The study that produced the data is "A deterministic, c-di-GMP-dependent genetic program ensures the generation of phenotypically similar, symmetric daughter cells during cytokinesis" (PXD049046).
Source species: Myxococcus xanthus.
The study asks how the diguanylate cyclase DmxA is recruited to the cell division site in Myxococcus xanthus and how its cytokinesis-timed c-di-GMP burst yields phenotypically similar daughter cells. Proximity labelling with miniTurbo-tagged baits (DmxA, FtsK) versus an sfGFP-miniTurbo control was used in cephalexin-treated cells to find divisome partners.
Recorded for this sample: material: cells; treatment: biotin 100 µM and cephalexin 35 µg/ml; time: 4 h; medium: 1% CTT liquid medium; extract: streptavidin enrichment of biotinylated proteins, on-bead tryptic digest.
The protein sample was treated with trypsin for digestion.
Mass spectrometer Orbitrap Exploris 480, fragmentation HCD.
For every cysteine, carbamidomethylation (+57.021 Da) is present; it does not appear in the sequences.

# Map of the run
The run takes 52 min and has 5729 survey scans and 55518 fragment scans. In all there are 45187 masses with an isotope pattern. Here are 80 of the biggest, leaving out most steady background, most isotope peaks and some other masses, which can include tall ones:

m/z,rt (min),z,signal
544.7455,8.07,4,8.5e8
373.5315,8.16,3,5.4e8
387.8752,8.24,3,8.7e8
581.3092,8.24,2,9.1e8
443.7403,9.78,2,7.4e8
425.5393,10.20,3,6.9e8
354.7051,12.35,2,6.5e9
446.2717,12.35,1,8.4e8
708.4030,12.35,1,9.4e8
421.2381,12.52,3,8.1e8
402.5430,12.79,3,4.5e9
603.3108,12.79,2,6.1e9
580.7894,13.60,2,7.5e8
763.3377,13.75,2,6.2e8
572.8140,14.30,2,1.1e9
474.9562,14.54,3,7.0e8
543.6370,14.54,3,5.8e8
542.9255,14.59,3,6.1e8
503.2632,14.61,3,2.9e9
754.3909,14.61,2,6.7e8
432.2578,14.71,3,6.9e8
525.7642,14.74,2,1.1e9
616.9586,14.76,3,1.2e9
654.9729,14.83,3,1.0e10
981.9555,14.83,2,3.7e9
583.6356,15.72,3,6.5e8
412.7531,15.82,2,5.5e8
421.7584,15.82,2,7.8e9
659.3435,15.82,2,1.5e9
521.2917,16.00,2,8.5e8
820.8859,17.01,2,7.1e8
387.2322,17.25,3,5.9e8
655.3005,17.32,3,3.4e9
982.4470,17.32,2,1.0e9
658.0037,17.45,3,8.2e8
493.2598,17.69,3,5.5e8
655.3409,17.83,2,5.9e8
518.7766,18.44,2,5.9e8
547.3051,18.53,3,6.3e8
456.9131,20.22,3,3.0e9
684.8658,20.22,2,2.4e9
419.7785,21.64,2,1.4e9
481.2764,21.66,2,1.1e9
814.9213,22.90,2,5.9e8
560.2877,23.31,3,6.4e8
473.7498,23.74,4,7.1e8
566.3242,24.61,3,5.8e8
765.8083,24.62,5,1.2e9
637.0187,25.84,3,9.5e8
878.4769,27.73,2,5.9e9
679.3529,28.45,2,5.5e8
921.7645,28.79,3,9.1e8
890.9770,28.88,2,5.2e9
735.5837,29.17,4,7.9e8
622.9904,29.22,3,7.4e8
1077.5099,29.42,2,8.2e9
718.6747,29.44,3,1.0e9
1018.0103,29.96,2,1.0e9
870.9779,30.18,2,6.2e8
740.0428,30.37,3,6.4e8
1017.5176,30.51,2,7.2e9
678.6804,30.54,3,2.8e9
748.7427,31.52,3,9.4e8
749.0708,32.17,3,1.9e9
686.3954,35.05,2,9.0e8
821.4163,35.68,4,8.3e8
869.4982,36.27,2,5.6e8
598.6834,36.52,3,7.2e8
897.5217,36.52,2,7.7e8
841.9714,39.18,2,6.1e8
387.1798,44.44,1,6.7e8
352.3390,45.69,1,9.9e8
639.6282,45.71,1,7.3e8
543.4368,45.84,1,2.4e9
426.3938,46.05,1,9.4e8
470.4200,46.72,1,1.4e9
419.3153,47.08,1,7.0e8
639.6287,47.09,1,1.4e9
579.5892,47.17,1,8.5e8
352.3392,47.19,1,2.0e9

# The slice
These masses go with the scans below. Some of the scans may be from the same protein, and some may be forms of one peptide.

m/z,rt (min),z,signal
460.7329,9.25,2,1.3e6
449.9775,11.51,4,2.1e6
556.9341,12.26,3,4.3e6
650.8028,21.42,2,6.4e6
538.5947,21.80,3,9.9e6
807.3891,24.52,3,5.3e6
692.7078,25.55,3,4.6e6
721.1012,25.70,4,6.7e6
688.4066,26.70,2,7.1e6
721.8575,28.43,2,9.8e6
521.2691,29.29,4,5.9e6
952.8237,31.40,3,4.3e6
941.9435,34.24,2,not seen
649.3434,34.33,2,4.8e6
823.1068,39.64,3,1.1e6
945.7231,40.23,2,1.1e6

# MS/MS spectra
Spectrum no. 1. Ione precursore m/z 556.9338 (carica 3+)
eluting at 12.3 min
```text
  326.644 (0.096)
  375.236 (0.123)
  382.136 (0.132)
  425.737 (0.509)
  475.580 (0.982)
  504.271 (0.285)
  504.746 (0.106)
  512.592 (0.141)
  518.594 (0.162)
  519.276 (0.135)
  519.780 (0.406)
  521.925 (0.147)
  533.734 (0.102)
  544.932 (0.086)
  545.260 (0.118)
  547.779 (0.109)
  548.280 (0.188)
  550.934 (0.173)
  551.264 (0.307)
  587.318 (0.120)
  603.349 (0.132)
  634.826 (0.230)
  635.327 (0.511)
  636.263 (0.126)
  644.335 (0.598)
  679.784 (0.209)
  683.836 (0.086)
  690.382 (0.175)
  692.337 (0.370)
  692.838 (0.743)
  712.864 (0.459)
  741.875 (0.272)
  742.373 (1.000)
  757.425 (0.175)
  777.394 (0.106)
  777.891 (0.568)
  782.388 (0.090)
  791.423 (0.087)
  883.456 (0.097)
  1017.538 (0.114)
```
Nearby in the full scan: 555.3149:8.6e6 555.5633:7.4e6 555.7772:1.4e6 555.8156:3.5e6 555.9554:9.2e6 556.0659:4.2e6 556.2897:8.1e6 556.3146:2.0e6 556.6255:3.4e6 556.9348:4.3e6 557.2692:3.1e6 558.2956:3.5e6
Interpreted peaks:
- 375.236: y3
- 504.271: y4
- 603.349: y5
- 690.382: y6
- 791.423: y7
- 1017.538: y9
- 587.318: y10++
- 644.335: y11++
- 712.864: y12++
- 475.580: y12+++
- 777.394: y13++
- 518.594: y13+++
- 382.136: b3
- 326.644: b5++
- 533.734: b9++
- 635.327: y11-H2O++
- 550.934: precursor-H2O+++
- 551.264: precursor-NH3+++
Best hit: DEHNRPETSVESLR (confidence 0.99)

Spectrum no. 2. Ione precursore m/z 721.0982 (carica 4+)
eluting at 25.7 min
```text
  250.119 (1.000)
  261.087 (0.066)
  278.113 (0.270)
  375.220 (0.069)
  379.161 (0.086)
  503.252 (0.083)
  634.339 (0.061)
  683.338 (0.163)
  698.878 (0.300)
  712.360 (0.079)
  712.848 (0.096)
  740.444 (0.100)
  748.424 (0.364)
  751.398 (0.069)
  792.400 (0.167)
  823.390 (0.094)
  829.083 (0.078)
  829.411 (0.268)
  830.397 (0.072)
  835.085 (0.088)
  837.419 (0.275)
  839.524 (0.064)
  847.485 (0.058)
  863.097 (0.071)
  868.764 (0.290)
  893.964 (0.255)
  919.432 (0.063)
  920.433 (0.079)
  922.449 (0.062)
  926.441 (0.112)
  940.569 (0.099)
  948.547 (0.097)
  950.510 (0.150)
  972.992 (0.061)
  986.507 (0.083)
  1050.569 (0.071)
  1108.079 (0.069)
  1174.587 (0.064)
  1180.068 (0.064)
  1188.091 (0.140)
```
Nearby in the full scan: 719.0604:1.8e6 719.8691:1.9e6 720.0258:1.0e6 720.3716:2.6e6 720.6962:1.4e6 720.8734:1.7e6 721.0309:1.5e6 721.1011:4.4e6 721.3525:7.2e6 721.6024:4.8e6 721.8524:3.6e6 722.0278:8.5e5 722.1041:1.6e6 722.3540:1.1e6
Interpreted peaks:
- 375.220: y3
- 748.424: y6
- 847.485: y7
- 948.547: y8
- 751.398: y13++
- 837.419: y15++
- 893.964: y16++
- 950.510: y17++
- 1050.569: y19++
- 1108.079: y20++
- 1188.091: y21++
- 792.400: y21+++
- 835.085: y22+++
- 868.764: y23+++
- 278.113: b2
- 379.161: b3
- 634.339: y5-NH3
- 261.087: b2-NH3
- 250.119: a2
- 503.252: internal PYIE
Best hit: NYTQCDSLLLGDKCGAHTVPYIEVK (confidence 0.99)

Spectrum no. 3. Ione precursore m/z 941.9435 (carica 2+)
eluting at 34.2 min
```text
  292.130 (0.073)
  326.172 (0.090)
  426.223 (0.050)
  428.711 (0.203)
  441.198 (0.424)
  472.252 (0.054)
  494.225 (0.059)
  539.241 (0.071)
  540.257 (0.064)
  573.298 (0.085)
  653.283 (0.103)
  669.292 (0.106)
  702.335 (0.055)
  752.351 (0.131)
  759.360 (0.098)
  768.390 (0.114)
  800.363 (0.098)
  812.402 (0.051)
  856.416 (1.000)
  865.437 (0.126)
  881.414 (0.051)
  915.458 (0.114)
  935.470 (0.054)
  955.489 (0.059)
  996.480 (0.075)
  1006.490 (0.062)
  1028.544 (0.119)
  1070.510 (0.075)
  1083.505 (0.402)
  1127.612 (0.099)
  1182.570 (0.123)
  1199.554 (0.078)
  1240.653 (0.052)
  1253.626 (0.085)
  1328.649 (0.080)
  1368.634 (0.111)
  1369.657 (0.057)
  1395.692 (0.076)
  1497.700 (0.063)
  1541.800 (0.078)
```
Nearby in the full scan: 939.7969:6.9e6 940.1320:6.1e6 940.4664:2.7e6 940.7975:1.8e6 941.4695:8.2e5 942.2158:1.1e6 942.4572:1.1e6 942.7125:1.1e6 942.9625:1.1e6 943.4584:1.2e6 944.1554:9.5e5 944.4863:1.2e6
Interpreted peaks:
- 539.241: y4
- 653.283: y5
- 752.351: y6
- 865.437: y7
- 996.480: y8
- 1083.505: y9
- 1182.570: y10
- 1253.626: y11
- 1368.634: y12
- 1497.700: y13
- 800.363: b8
Best hit: GISQEDAVSMIVNGFCR (confidence 0.99)
Likely co-fragmented peptide: THTCGQLTATNVGEEVVLFGWVHNR (3+), giving y3 426.223, y6 768.390, y7 915.458, y8 1028.544, y9 1127.612

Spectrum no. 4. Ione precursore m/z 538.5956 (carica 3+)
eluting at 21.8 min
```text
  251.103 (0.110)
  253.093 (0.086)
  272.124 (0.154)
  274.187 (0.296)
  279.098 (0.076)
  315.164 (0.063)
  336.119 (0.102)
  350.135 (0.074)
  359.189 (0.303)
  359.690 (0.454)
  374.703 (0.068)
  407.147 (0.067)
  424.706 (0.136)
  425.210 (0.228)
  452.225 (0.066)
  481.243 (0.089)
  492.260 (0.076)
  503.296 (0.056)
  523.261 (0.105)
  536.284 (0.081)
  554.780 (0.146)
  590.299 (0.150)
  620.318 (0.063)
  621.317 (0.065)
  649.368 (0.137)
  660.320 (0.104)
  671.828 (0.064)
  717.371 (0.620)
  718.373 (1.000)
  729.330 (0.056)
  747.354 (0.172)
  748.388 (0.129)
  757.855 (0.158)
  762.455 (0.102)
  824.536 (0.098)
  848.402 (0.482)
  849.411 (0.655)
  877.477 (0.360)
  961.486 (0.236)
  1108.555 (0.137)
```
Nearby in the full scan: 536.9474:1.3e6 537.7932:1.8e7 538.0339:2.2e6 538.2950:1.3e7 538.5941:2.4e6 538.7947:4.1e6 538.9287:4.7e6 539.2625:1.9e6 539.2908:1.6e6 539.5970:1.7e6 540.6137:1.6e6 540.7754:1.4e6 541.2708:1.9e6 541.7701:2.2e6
Interpreted peaks:
- 452.225: y3
- 523.261: y4
- 660.320: y5
- 747.354: y6
- 848.402: y7
- 424.706: y7++
- 961.486: y8
- 481.243: y8++
- 1108.555: y9
- 554.780: y9++
- 590.299: y10++
- 671.828: y11++
- 757.855: y13++
- 272.124: b3
- 849.411: b8-H2O
- 336.119: internal GDY
- 350.135: internal DYA
Best hit: VGDYAFLTSHAYNR (confidence 0.99)
Likely co-fragmented peptide: AKDILFDVR (2+), giving y2 274.187, b3 315.164, y4 536.284, y5 649.368, y6 762.455, y7 877.477

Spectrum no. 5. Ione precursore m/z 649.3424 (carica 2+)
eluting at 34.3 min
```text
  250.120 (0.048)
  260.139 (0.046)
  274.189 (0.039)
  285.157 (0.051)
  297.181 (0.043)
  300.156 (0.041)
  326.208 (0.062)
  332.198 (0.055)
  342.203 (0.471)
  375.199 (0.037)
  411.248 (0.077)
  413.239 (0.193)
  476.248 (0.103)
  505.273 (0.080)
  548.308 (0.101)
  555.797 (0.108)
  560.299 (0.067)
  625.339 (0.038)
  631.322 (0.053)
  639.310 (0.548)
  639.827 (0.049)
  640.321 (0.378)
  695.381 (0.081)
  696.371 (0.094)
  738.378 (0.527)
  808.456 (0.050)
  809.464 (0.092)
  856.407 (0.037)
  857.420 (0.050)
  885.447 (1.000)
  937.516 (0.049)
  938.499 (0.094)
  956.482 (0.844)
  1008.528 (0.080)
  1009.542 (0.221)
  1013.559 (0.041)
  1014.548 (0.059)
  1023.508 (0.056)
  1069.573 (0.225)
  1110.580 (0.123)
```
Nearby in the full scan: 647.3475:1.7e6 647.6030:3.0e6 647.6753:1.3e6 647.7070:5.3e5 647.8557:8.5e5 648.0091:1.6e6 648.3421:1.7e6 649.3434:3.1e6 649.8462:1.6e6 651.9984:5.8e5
Interpreted peaks:
- 375.199: y3
- 476.248: y4
- 639.310: y5
- 738.378: y6
- 885.447: y7
- 956.482: y8
- 1069.573: y9
- 342.203: b3
- 413.239: b4
- 332.198: internal LAF
Best hit: DLLAFVYTEAR (confidence 0.99)

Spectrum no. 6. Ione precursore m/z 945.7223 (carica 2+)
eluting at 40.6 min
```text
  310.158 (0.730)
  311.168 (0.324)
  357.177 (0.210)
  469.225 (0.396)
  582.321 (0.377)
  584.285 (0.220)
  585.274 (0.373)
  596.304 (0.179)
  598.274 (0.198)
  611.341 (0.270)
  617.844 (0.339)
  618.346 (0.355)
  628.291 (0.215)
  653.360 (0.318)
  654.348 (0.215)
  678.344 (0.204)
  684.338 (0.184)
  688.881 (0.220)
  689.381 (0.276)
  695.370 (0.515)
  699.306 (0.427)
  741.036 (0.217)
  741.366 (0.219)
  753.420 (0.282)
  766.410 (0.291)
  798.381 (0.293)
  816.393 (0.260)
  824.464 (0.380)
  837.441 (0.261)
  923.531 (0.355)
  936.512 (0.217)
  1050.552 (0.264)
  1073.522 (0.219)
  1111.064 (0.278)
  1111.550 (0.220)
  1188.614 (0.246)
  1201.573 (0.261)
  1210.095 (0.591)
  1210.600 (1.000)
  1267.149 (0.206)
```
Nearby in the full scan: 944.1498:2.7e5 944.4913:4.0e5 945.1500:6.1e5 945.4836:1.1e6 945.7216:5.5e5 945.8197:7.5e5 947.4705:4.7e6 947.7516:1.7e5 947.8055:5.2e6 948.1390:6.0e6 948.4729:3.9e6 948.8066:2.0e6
Interpreted peaks: no ion series assigned
Best hit: unidentified

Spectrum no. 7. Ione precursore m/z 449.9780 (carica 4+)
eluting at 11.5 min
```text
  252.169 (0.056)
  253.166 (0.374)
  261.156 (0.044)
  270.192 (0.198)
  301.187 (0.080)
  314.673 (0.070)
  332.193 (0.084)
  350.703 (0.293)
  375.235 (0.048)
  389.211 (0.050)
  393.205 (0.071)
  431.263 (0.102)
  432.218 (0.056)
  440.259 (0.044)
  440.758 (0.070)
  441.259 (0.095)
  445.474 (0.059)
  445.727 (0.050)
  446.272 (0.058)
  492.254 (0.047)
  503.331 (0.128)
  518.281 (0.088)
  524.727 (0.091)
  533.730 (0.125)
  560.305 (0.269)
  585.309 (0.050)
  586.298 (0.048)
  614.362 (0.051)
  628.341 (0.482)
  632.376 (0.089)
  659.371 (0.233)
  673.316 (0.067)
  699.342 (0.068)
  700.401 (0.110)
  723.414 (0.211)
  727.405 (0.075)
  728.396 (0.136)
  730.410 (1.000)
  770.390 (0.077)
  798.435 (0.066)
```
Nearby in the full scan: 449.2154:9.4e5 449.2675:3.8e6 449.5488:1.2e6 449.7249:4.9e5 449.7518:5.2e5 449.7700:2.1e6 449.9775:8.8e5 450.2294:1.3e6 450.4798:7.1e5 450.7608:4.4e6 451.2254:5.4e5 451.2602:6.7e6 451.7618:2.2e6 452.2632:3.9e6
Relative to scan 1, the neutral mass is about 128.10 Da heavier. The peaks in common include scan 1's b9++. Shifted by that mass, divided by the ion's charge: that scan's y3 to 503.331 (y4 here), y4 to 632.376 (y5 here), y12+++ to 518.281 (y13+++ here).
Interpreted peaks:
- 503.331: y4
- 252.169: y4++
- 632.376: y5
- 518.281: y13+++
- 533.730: b9++
- 614.362: y5-H2O
- 524.727: b9-H2O++
- 445.474: precursor-H2O++++
- 445.727: precursor-NH3++++
Best hit: DEHNRPETSVESLRK (confidence 0.90)
Likely co-fragmented peptide: AVAVEVAGGK (2+), giving y3 261.156, y4 332.193, y5 431.263, y6 560.305, y7 659.371, y8 730.410

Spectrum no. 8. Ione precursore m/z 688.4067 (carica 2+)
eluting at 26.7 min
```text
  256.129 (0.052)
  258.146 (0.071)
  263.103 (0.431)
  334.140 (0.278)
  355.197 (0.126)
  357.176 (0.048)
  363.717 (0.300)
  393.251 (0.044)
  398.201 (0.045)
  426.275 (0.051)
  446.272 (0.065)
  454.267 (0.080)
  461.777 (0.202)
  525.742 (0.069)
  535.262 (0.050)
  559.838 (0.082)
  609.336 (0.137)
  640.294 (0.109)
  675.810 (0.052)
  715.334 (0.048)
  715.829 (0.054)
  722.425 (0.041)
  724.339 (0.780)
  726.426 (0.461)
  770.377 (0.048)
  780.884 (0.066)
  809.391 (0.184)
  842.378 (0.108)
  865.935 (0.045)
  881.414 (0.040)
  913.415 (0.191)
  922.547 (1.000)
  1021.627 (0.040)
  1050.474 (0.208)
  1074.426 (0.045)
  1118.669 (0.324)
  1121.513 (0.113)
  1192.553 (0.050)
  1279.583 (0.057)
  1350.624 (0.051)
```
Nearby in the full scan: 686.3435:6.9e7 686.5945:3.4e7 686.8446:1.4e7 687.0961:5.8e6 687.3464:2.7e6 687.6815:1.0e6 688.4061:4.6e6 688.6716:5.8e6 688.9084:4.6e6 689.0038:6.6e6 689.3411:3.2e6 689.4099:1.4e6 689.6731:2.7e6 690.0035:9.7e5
Interpreted peaks:
- 726.426: y7
- 363.717: y7++
- 922.547: y9
- 461.777: y9++
- 1118.669: y11
- 559.838: y11++
- 258.146: b3
- 355.197: b4
- 454.267: b5
- 393.251: internal VPVP
Best hit: TGVPVPVPALGVNR (confidence 0.90)
Likely co-fragmented peptide: FDALGLPASAAHANFENYR (3+), giving b2 263.103, b3 334.140, y6 842.378, y7 913.415, y8 1050.474, y9 1121.513, y10 1192.553, y11 1279.583, y12 1350.624

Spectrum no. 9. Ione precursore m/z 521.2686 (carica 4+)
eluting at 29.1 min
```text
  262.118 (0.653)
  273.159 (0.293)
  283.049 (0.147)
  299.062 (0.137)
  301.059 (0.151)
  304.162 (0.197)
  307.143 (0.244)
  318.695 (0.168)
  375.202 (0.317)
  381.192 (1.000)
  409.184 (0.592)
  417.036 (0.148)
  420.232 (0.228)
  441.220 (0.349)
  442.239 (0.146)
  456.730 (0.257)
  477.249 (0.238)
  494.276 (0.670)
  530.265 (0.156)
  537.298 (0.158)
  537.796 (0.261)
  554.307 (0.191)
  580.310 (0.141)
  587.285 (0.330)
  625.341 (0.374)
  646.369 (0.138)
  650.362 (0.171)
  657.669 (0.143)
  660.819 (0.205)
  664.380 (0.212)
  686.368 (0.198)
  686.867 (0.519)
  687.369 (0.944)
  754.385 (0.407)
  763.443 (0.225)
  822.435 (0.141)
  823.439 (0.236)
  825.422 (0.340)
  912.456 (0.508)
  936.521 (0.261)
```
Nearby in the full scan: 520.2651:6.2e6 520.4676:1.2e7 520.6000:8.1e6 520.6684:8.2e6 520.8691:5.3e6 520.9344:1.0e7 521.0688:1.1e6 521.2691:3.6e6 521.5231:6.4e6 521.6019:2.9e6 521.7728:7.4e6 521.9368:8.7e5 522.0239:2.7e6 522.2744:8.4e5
Interpreted peaks: no ion series assigned
Best hit: unknown
Part of the spectrum fits: IGAVHSVVFGGFSAEALHER (4+), giving y2 304.162, y3 441.220, y4 554.307, y5 625.341, b7 664.380, y6 754.385, b8 763.443, y7 825.422, y8 912.456

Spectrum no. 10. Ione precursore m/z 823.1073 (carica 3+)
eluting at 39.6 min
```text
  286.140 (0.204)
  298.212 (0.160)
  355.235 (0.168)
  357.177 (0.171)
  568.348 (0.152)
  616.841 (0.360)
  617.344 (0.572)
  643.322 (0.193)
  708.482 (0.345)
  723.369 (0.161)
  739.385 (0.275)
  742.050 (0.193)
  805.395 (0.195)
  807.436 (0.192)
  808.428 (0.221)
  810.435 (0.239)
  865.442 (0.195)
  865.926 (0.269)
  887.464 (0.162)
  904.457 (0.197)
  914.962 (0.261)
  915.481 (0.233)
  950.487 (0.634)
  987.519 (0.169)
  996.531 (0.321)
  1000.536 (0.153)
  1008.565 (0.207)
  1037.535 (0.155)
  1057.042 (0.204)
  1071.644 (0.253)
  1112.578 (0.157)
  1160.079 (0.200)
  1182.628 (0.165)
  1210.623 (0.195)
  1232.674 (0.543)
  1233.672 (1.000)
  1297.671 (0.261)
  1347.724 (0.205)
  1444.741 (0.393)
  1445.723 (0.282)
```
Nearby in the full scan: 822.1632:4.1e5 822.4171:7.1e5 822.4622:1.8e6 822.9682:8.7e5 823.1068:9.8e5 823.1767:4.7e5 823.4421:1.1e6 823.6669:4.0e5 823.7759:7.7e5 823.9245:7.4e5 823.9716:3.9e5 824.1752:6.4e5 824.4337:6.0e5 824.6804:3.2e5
Interpreted peaks:
- 739.385: y6
- 810.435: y7
- 996.531: y9
- 1182.628: y11
- 1297.671: y12
- 1444.741: y13
- 865.442: y16++
- 914.962: y17++
- 950.487: y18++
- 1057.042: y20++
- 355.235: b3
- 568.348: b5
- 1112.578: y21-NH3++
- 286.140: internal AVD
- 357.177: internal AVDA
Best hit: LLQNVAVDAVFDSVSVATTFKDK (confidence 0.90)

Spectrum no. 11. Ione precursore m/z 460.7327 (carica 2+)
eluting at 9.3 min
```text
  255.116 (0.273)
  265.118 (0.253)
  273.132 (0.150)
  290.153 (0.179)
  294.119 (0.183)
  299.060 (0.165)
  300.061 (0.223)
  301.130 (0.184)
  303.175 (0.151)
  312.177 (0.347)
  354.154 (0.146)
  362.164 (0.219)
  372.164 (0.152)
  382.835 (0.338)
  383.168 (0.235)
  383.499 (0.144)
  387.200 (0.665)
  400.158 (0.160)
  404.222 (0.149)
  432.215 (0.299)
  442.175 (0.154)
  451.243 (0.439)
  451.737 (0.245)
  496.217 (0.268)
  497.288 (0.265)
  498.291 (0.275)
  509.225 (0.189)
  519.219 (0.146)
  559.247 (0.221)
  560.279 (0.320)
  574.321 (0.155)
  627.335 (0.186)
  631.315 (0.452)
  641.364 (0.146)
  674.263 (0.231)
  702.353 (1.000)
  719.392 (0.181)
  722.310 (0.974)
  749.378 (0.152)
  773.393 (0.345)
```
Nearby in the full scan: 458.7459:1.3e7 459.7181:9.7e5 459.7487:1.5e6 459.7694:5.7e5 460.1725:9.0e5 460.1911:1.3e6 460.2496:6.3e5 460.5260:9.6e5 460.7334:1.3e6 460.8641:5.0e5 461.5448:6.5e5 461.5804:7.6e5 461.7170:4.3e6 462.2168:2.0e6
Interpreted peaks:
- 303.175: y3
- 432.215: y4
- 560.279: y5
- 631.315: y6
- 702.353: y7
- 773.393: y8
- 387.200: y8++
- 290.153: b3
Best hit: FAAAQEAGR (confidence 0.99)

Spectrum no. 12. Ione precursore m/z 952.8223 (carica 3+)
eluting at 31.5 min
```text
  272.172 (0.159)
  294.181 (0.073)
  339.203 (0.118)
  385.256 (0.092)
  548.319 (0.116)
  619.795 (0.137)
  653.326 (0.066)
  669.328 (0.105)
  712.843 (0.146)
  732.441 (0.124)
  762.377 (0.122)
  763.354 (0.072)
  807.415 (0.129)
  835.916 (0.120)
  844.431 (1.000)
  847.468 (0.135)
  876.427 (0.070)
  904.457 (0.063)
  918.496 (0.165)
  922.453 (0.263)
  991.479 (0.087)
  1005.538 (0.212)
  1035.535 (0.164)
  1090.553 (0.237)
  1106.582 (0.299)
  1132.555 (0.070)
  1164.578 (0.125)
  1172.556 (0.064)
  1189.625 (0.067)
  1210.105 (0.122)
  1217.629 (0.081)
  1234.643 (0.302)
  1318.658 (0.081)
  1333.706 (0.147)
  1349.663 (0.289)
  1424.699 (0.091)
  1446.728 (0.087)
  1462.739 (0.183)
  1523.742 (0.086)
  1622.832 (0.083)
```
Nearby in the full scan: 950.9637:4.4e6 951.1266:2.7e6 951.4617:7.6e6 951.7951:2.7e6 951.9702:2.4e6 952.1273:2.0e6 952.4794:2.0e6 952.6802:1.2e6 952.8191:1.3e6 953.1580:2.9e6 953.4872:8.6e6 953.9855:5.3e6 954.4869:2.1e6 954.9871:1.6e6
Interpreted peaks:
- 272.172: y2
- 385.256: y3
- 548.319: y4
- 732.441: y6
- 847.468: y7
- 918.496: y8
- 1005.538: y9
- 1106.582: y10
- 1234.643: y11
- 1333.706: y12
- 991.479: b9
- 1090.553: b10
- 712.843: b13++
- 1523.742: b14
- 762.377: b14++
- 1622.832: b15
- 1217.629: y11-NH3
Best hit: VSPEDVQHVVYGNVVQTSADAIYLPR (confidence 0.99)
Likely co-fragmented peptide: AFPQINAEIDGEDVIFK (2+), giving y2 294.181, y8 922.453, y9 1035.535, y10 1164.578, y12 1349.663, y13 1462.739

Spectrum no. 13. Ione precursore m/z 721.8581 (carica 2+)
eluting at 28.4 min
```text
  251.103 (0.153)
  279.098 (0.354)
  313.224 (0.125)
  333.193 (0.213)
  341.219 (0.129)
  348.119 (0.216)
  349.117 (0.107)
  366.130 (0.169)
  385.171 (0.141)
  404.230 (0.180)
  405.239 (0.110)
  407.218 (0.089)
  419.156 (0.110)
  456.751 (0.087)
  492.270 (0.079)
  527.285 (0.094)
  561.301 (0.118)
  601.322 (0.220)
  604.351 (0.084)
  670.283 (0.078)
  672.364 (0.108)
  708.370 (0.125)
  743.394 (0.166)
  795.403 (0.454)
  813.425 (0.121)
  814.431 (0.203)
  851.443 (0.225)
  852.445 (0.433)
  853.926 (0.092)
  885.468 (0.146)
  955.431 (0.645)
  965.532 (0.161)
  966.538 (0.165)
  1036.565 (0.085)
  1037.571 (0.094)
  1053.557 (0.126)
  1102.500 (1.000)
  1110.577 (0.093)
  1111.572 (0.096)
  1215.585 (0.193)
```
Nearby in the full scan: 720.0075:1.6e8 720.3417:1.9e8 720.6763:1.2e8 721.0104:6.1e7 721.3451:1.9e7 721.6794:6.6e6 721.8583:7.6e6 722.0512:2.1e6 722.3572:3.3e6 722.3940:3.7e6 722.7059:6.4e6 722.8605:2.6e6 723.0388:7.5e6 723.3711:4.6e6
Interpreted peaks:
- 561.301: y5
- 708.370: y6
- 795.403: y7
- 955.431: y8
- 1102.500: y9
- 1215.585: y10
- 341.219: b4
- 313.224: a4
Best hit: AGVIFCSFSEAVR (confidence 0.99)
Likely co-fragmented peptide: WGVSAAAVAVAAGPAAAAAPVEEK (3+), giving y5 601.322, y7 743.394, b9 813.425, y8 814.431, y9 885.468, y11 1053.557, y12 1110.577

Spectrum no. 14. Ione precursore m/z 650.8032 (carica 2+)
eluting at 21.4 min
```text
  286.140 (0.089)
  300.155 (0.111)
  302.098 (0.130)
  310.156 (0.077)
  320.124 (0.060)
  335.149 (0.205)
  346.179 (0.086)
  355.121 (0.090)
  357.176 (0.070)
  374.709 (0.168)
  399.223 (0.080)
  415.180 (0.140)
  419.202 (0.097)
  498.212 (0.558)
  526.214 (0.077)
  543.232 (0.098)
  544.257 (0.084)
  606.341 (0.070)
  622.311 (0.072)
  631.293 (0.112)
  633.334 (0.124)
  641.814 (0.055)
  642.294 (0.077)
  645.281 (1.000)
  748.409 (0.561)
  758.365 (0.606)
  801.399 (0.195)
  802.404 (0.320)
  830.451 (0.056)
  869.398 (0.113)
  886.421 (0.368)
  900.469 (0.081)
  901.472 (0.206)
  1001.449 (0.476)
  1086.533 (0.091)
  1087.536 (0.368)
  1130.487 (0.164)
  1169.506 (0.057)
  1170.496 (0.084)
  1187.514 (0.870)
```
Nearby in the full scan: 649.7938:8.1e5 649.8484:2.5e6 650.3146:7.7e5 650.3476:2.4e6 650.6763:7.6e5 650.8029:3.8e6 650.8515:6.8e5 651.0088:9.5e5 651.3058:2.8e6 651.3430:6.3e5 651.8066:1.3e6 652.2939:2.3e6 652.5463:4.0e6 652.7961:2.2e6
Interpreted peaks:
- 335.149: y2
- 498.212: y3
- 645.281: y4
- 758.365: y5
- 886.421: y6
- 1001.449: y7
- 1130.487: y8
- 1187.514: y9
- 300.155: b3
- 415.180: b4
- 869.398: y6-NH3
- 1169.506: y9-H2O
- 1170.496: y9-NH3
- 526.214: b5-NH3
- 642.294: precursor-NH3++
- 302.098: internal GED
- 357.176: internal DQL
Best hit: IGEDQLFYCR (confidence 0.99)
Likely co-fragmented peptide: LVGEVGLGDFHR (2+), giving b4 399.223, y5 631.293, y7 801.399, y8 900.469, y10 1086.533

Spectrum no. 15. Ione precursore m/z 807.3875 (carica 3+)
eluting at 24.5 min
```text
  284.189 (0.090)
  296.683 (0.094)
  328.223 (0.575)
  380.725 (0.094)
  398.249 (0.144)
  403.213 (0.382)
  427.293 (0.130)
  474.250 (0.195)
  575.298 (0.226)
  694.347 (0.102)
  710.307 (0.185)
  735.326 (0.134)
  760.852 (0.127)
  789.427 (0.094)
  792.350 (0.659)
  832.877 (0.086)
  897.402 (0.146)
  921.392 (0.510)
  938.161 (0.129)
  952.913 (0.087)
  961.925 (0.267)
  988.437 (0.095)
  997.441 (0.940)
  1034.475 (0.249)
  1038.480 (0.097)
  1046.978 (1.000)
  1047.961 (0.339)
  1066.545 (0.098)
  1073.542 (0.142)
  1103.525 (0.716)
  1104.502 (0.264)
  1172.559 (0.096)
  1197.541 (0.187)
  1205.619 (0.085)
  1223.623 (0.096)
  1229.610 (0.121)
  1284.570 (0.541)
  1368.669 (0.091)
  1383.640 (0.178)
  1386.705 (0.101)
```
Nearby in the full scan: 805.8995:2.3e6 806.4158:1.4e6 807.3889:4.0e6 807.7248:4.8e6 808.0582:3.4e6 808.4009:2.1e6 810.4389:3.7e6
Interpreted peaks:
- 403.213: y3
- 474.250: y4
- 575.298: y5
- 735.326: y6
- 792.350: y7
- 921.392: y8
- 1034.475: y9
- 1197.541: y10
- 1284.570: y11
- 1383.640: y12
- 760.852: y13++
- 832.877: y15++
- 897.402: y16++
- 961.925: y17++
- 997.441: y18++
- 1046.978: y19++
- 1103.525: y20++
- 328.223: b3
- 427.293: b4
- 1223.623: b12
- 1386.705: b13
- 952.913: y17-H2O++
- 988.437: y18-H2O++
- 1205.619: b12-H2O
- 1368.669: b13-H2O
Best hit: TLIVAEEGSHVSYLEGCTAPMR (confidence 0.99)

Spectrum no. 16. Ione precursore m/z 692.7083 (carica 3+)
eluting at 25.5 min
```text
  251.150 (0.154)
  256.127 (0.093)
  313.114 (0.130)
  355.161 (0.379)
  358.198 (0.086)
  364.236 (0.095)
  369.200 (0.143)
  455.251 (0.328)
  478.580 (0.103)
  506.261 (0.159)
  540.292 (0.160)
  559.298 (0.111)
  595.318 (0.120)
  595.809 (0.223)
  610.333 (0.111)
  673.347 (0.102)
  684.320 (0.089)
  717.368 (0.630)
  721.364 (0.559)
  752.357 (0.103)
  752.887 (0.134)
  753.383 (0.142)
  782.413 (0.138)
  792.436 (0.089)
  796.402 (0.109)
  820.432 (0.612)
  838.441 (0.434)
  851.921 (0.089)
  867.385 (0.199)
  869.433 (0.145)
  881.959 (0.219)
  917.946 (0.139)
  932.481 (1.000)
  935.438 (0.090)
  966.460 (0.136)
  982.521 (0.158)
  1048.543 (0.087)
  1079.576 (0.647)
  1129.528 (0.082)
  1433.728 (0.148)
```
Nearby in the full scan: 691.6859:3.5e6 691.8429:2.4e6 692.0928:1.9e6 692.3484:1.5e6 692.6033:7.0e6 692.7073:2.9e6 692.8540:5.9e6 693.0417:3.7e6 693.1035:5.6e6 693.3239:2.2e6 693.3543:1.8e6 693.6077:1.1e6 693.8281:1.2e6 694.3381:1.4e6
Interpreted peaks:
- 673.347: y4
- 935.438: y6
- 838.441: y13++
- 881.959: y14++
- 932.481: y15++
Best hit: LVTSPPRPPPVFDK[Biotin]GSR (confidence 0.40) or something unlisted (confidence 0.60)

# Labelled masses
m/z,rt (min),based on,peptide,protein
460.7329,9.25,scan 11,FAAAQEAGR,bktB
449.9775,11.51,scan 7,DEHNRPETSVESLRK,bktB
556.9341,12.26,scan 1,DEHNRPETSVESLR,bktB
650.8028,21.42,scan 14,IGEDQLFYCR,Fe-S cluster assembly protein SufB (A0AAE6FWF2)
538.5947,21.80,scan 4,VGDYAFLTSHAYNR,Uncharacterized protein (A0AAE6FXW2)
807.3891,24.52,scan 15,TLIVAEEGSHVSYLEGCTAPMR,Fe-S cluster assembly protein SufB (A0AAE6FWF2)
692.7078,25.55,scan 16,LVTSPPRPPPVFDK[Biotin]GSR (only a guess),"Uncharacterized protein (A0AAE6FXW2), if the peptide is right"
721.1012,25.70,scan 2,NYTQCDSLLLGDKCGAHTVPYIEVK,Fe-S cluster assembly protein SufB (A0AAE6FWF2)
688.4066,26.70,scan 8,TGVPVPVPALGVNR,bktB
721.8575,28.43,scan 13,AGVIFCSFSEAVR,Fe-S cluster assembly protein SufB (A0AAE6FWF2)
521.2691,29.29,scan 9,unknown,-
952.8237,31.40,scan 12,VSPEDVQHVVYGNVVQTSADAIYLPR,bktB
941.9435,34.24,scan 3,GISQEDAVSMIVNGFCR,Fe-S cluster assembly protein SufB (A0AAE6FWF2)
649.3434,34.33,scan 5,DLLAFVYTEAR,Uncharacterized protein (A0AAE6FXW2)
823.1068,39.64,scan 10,LLQNVAVDAVFDSVSVATTFKDK,Fe-S cluster assembly protein SufB (A0AAE6FWF2)
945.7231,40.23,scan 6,unknown,-

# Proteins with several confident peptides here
- Scans 1, 7, 8, 11 and 12: 5 peptides of Beta-ketothiolase (bktB, Q1D003). These scans cover residues 49-74, 80-93, 192-200 and 222-236 of its 398 residues.
- Scans 2, 3, 10, 13, 14 and 15: 6 peptides of Fe-S cluster assembly protein SufB (BHS09_05930, A0AAE6FWF2). These scans cover residues 119-141, 145-157, 221-242, 384-408, 423-432 and 435-451 of its 478 residues.
- Scans 4 and 5: 2 peptides of Uncharacterized protein (BHS09_09940, A0AAE6FXW2). These scans cover residues 175-188 and 250-260 of its 358 residues. Scan 16 may belong here too.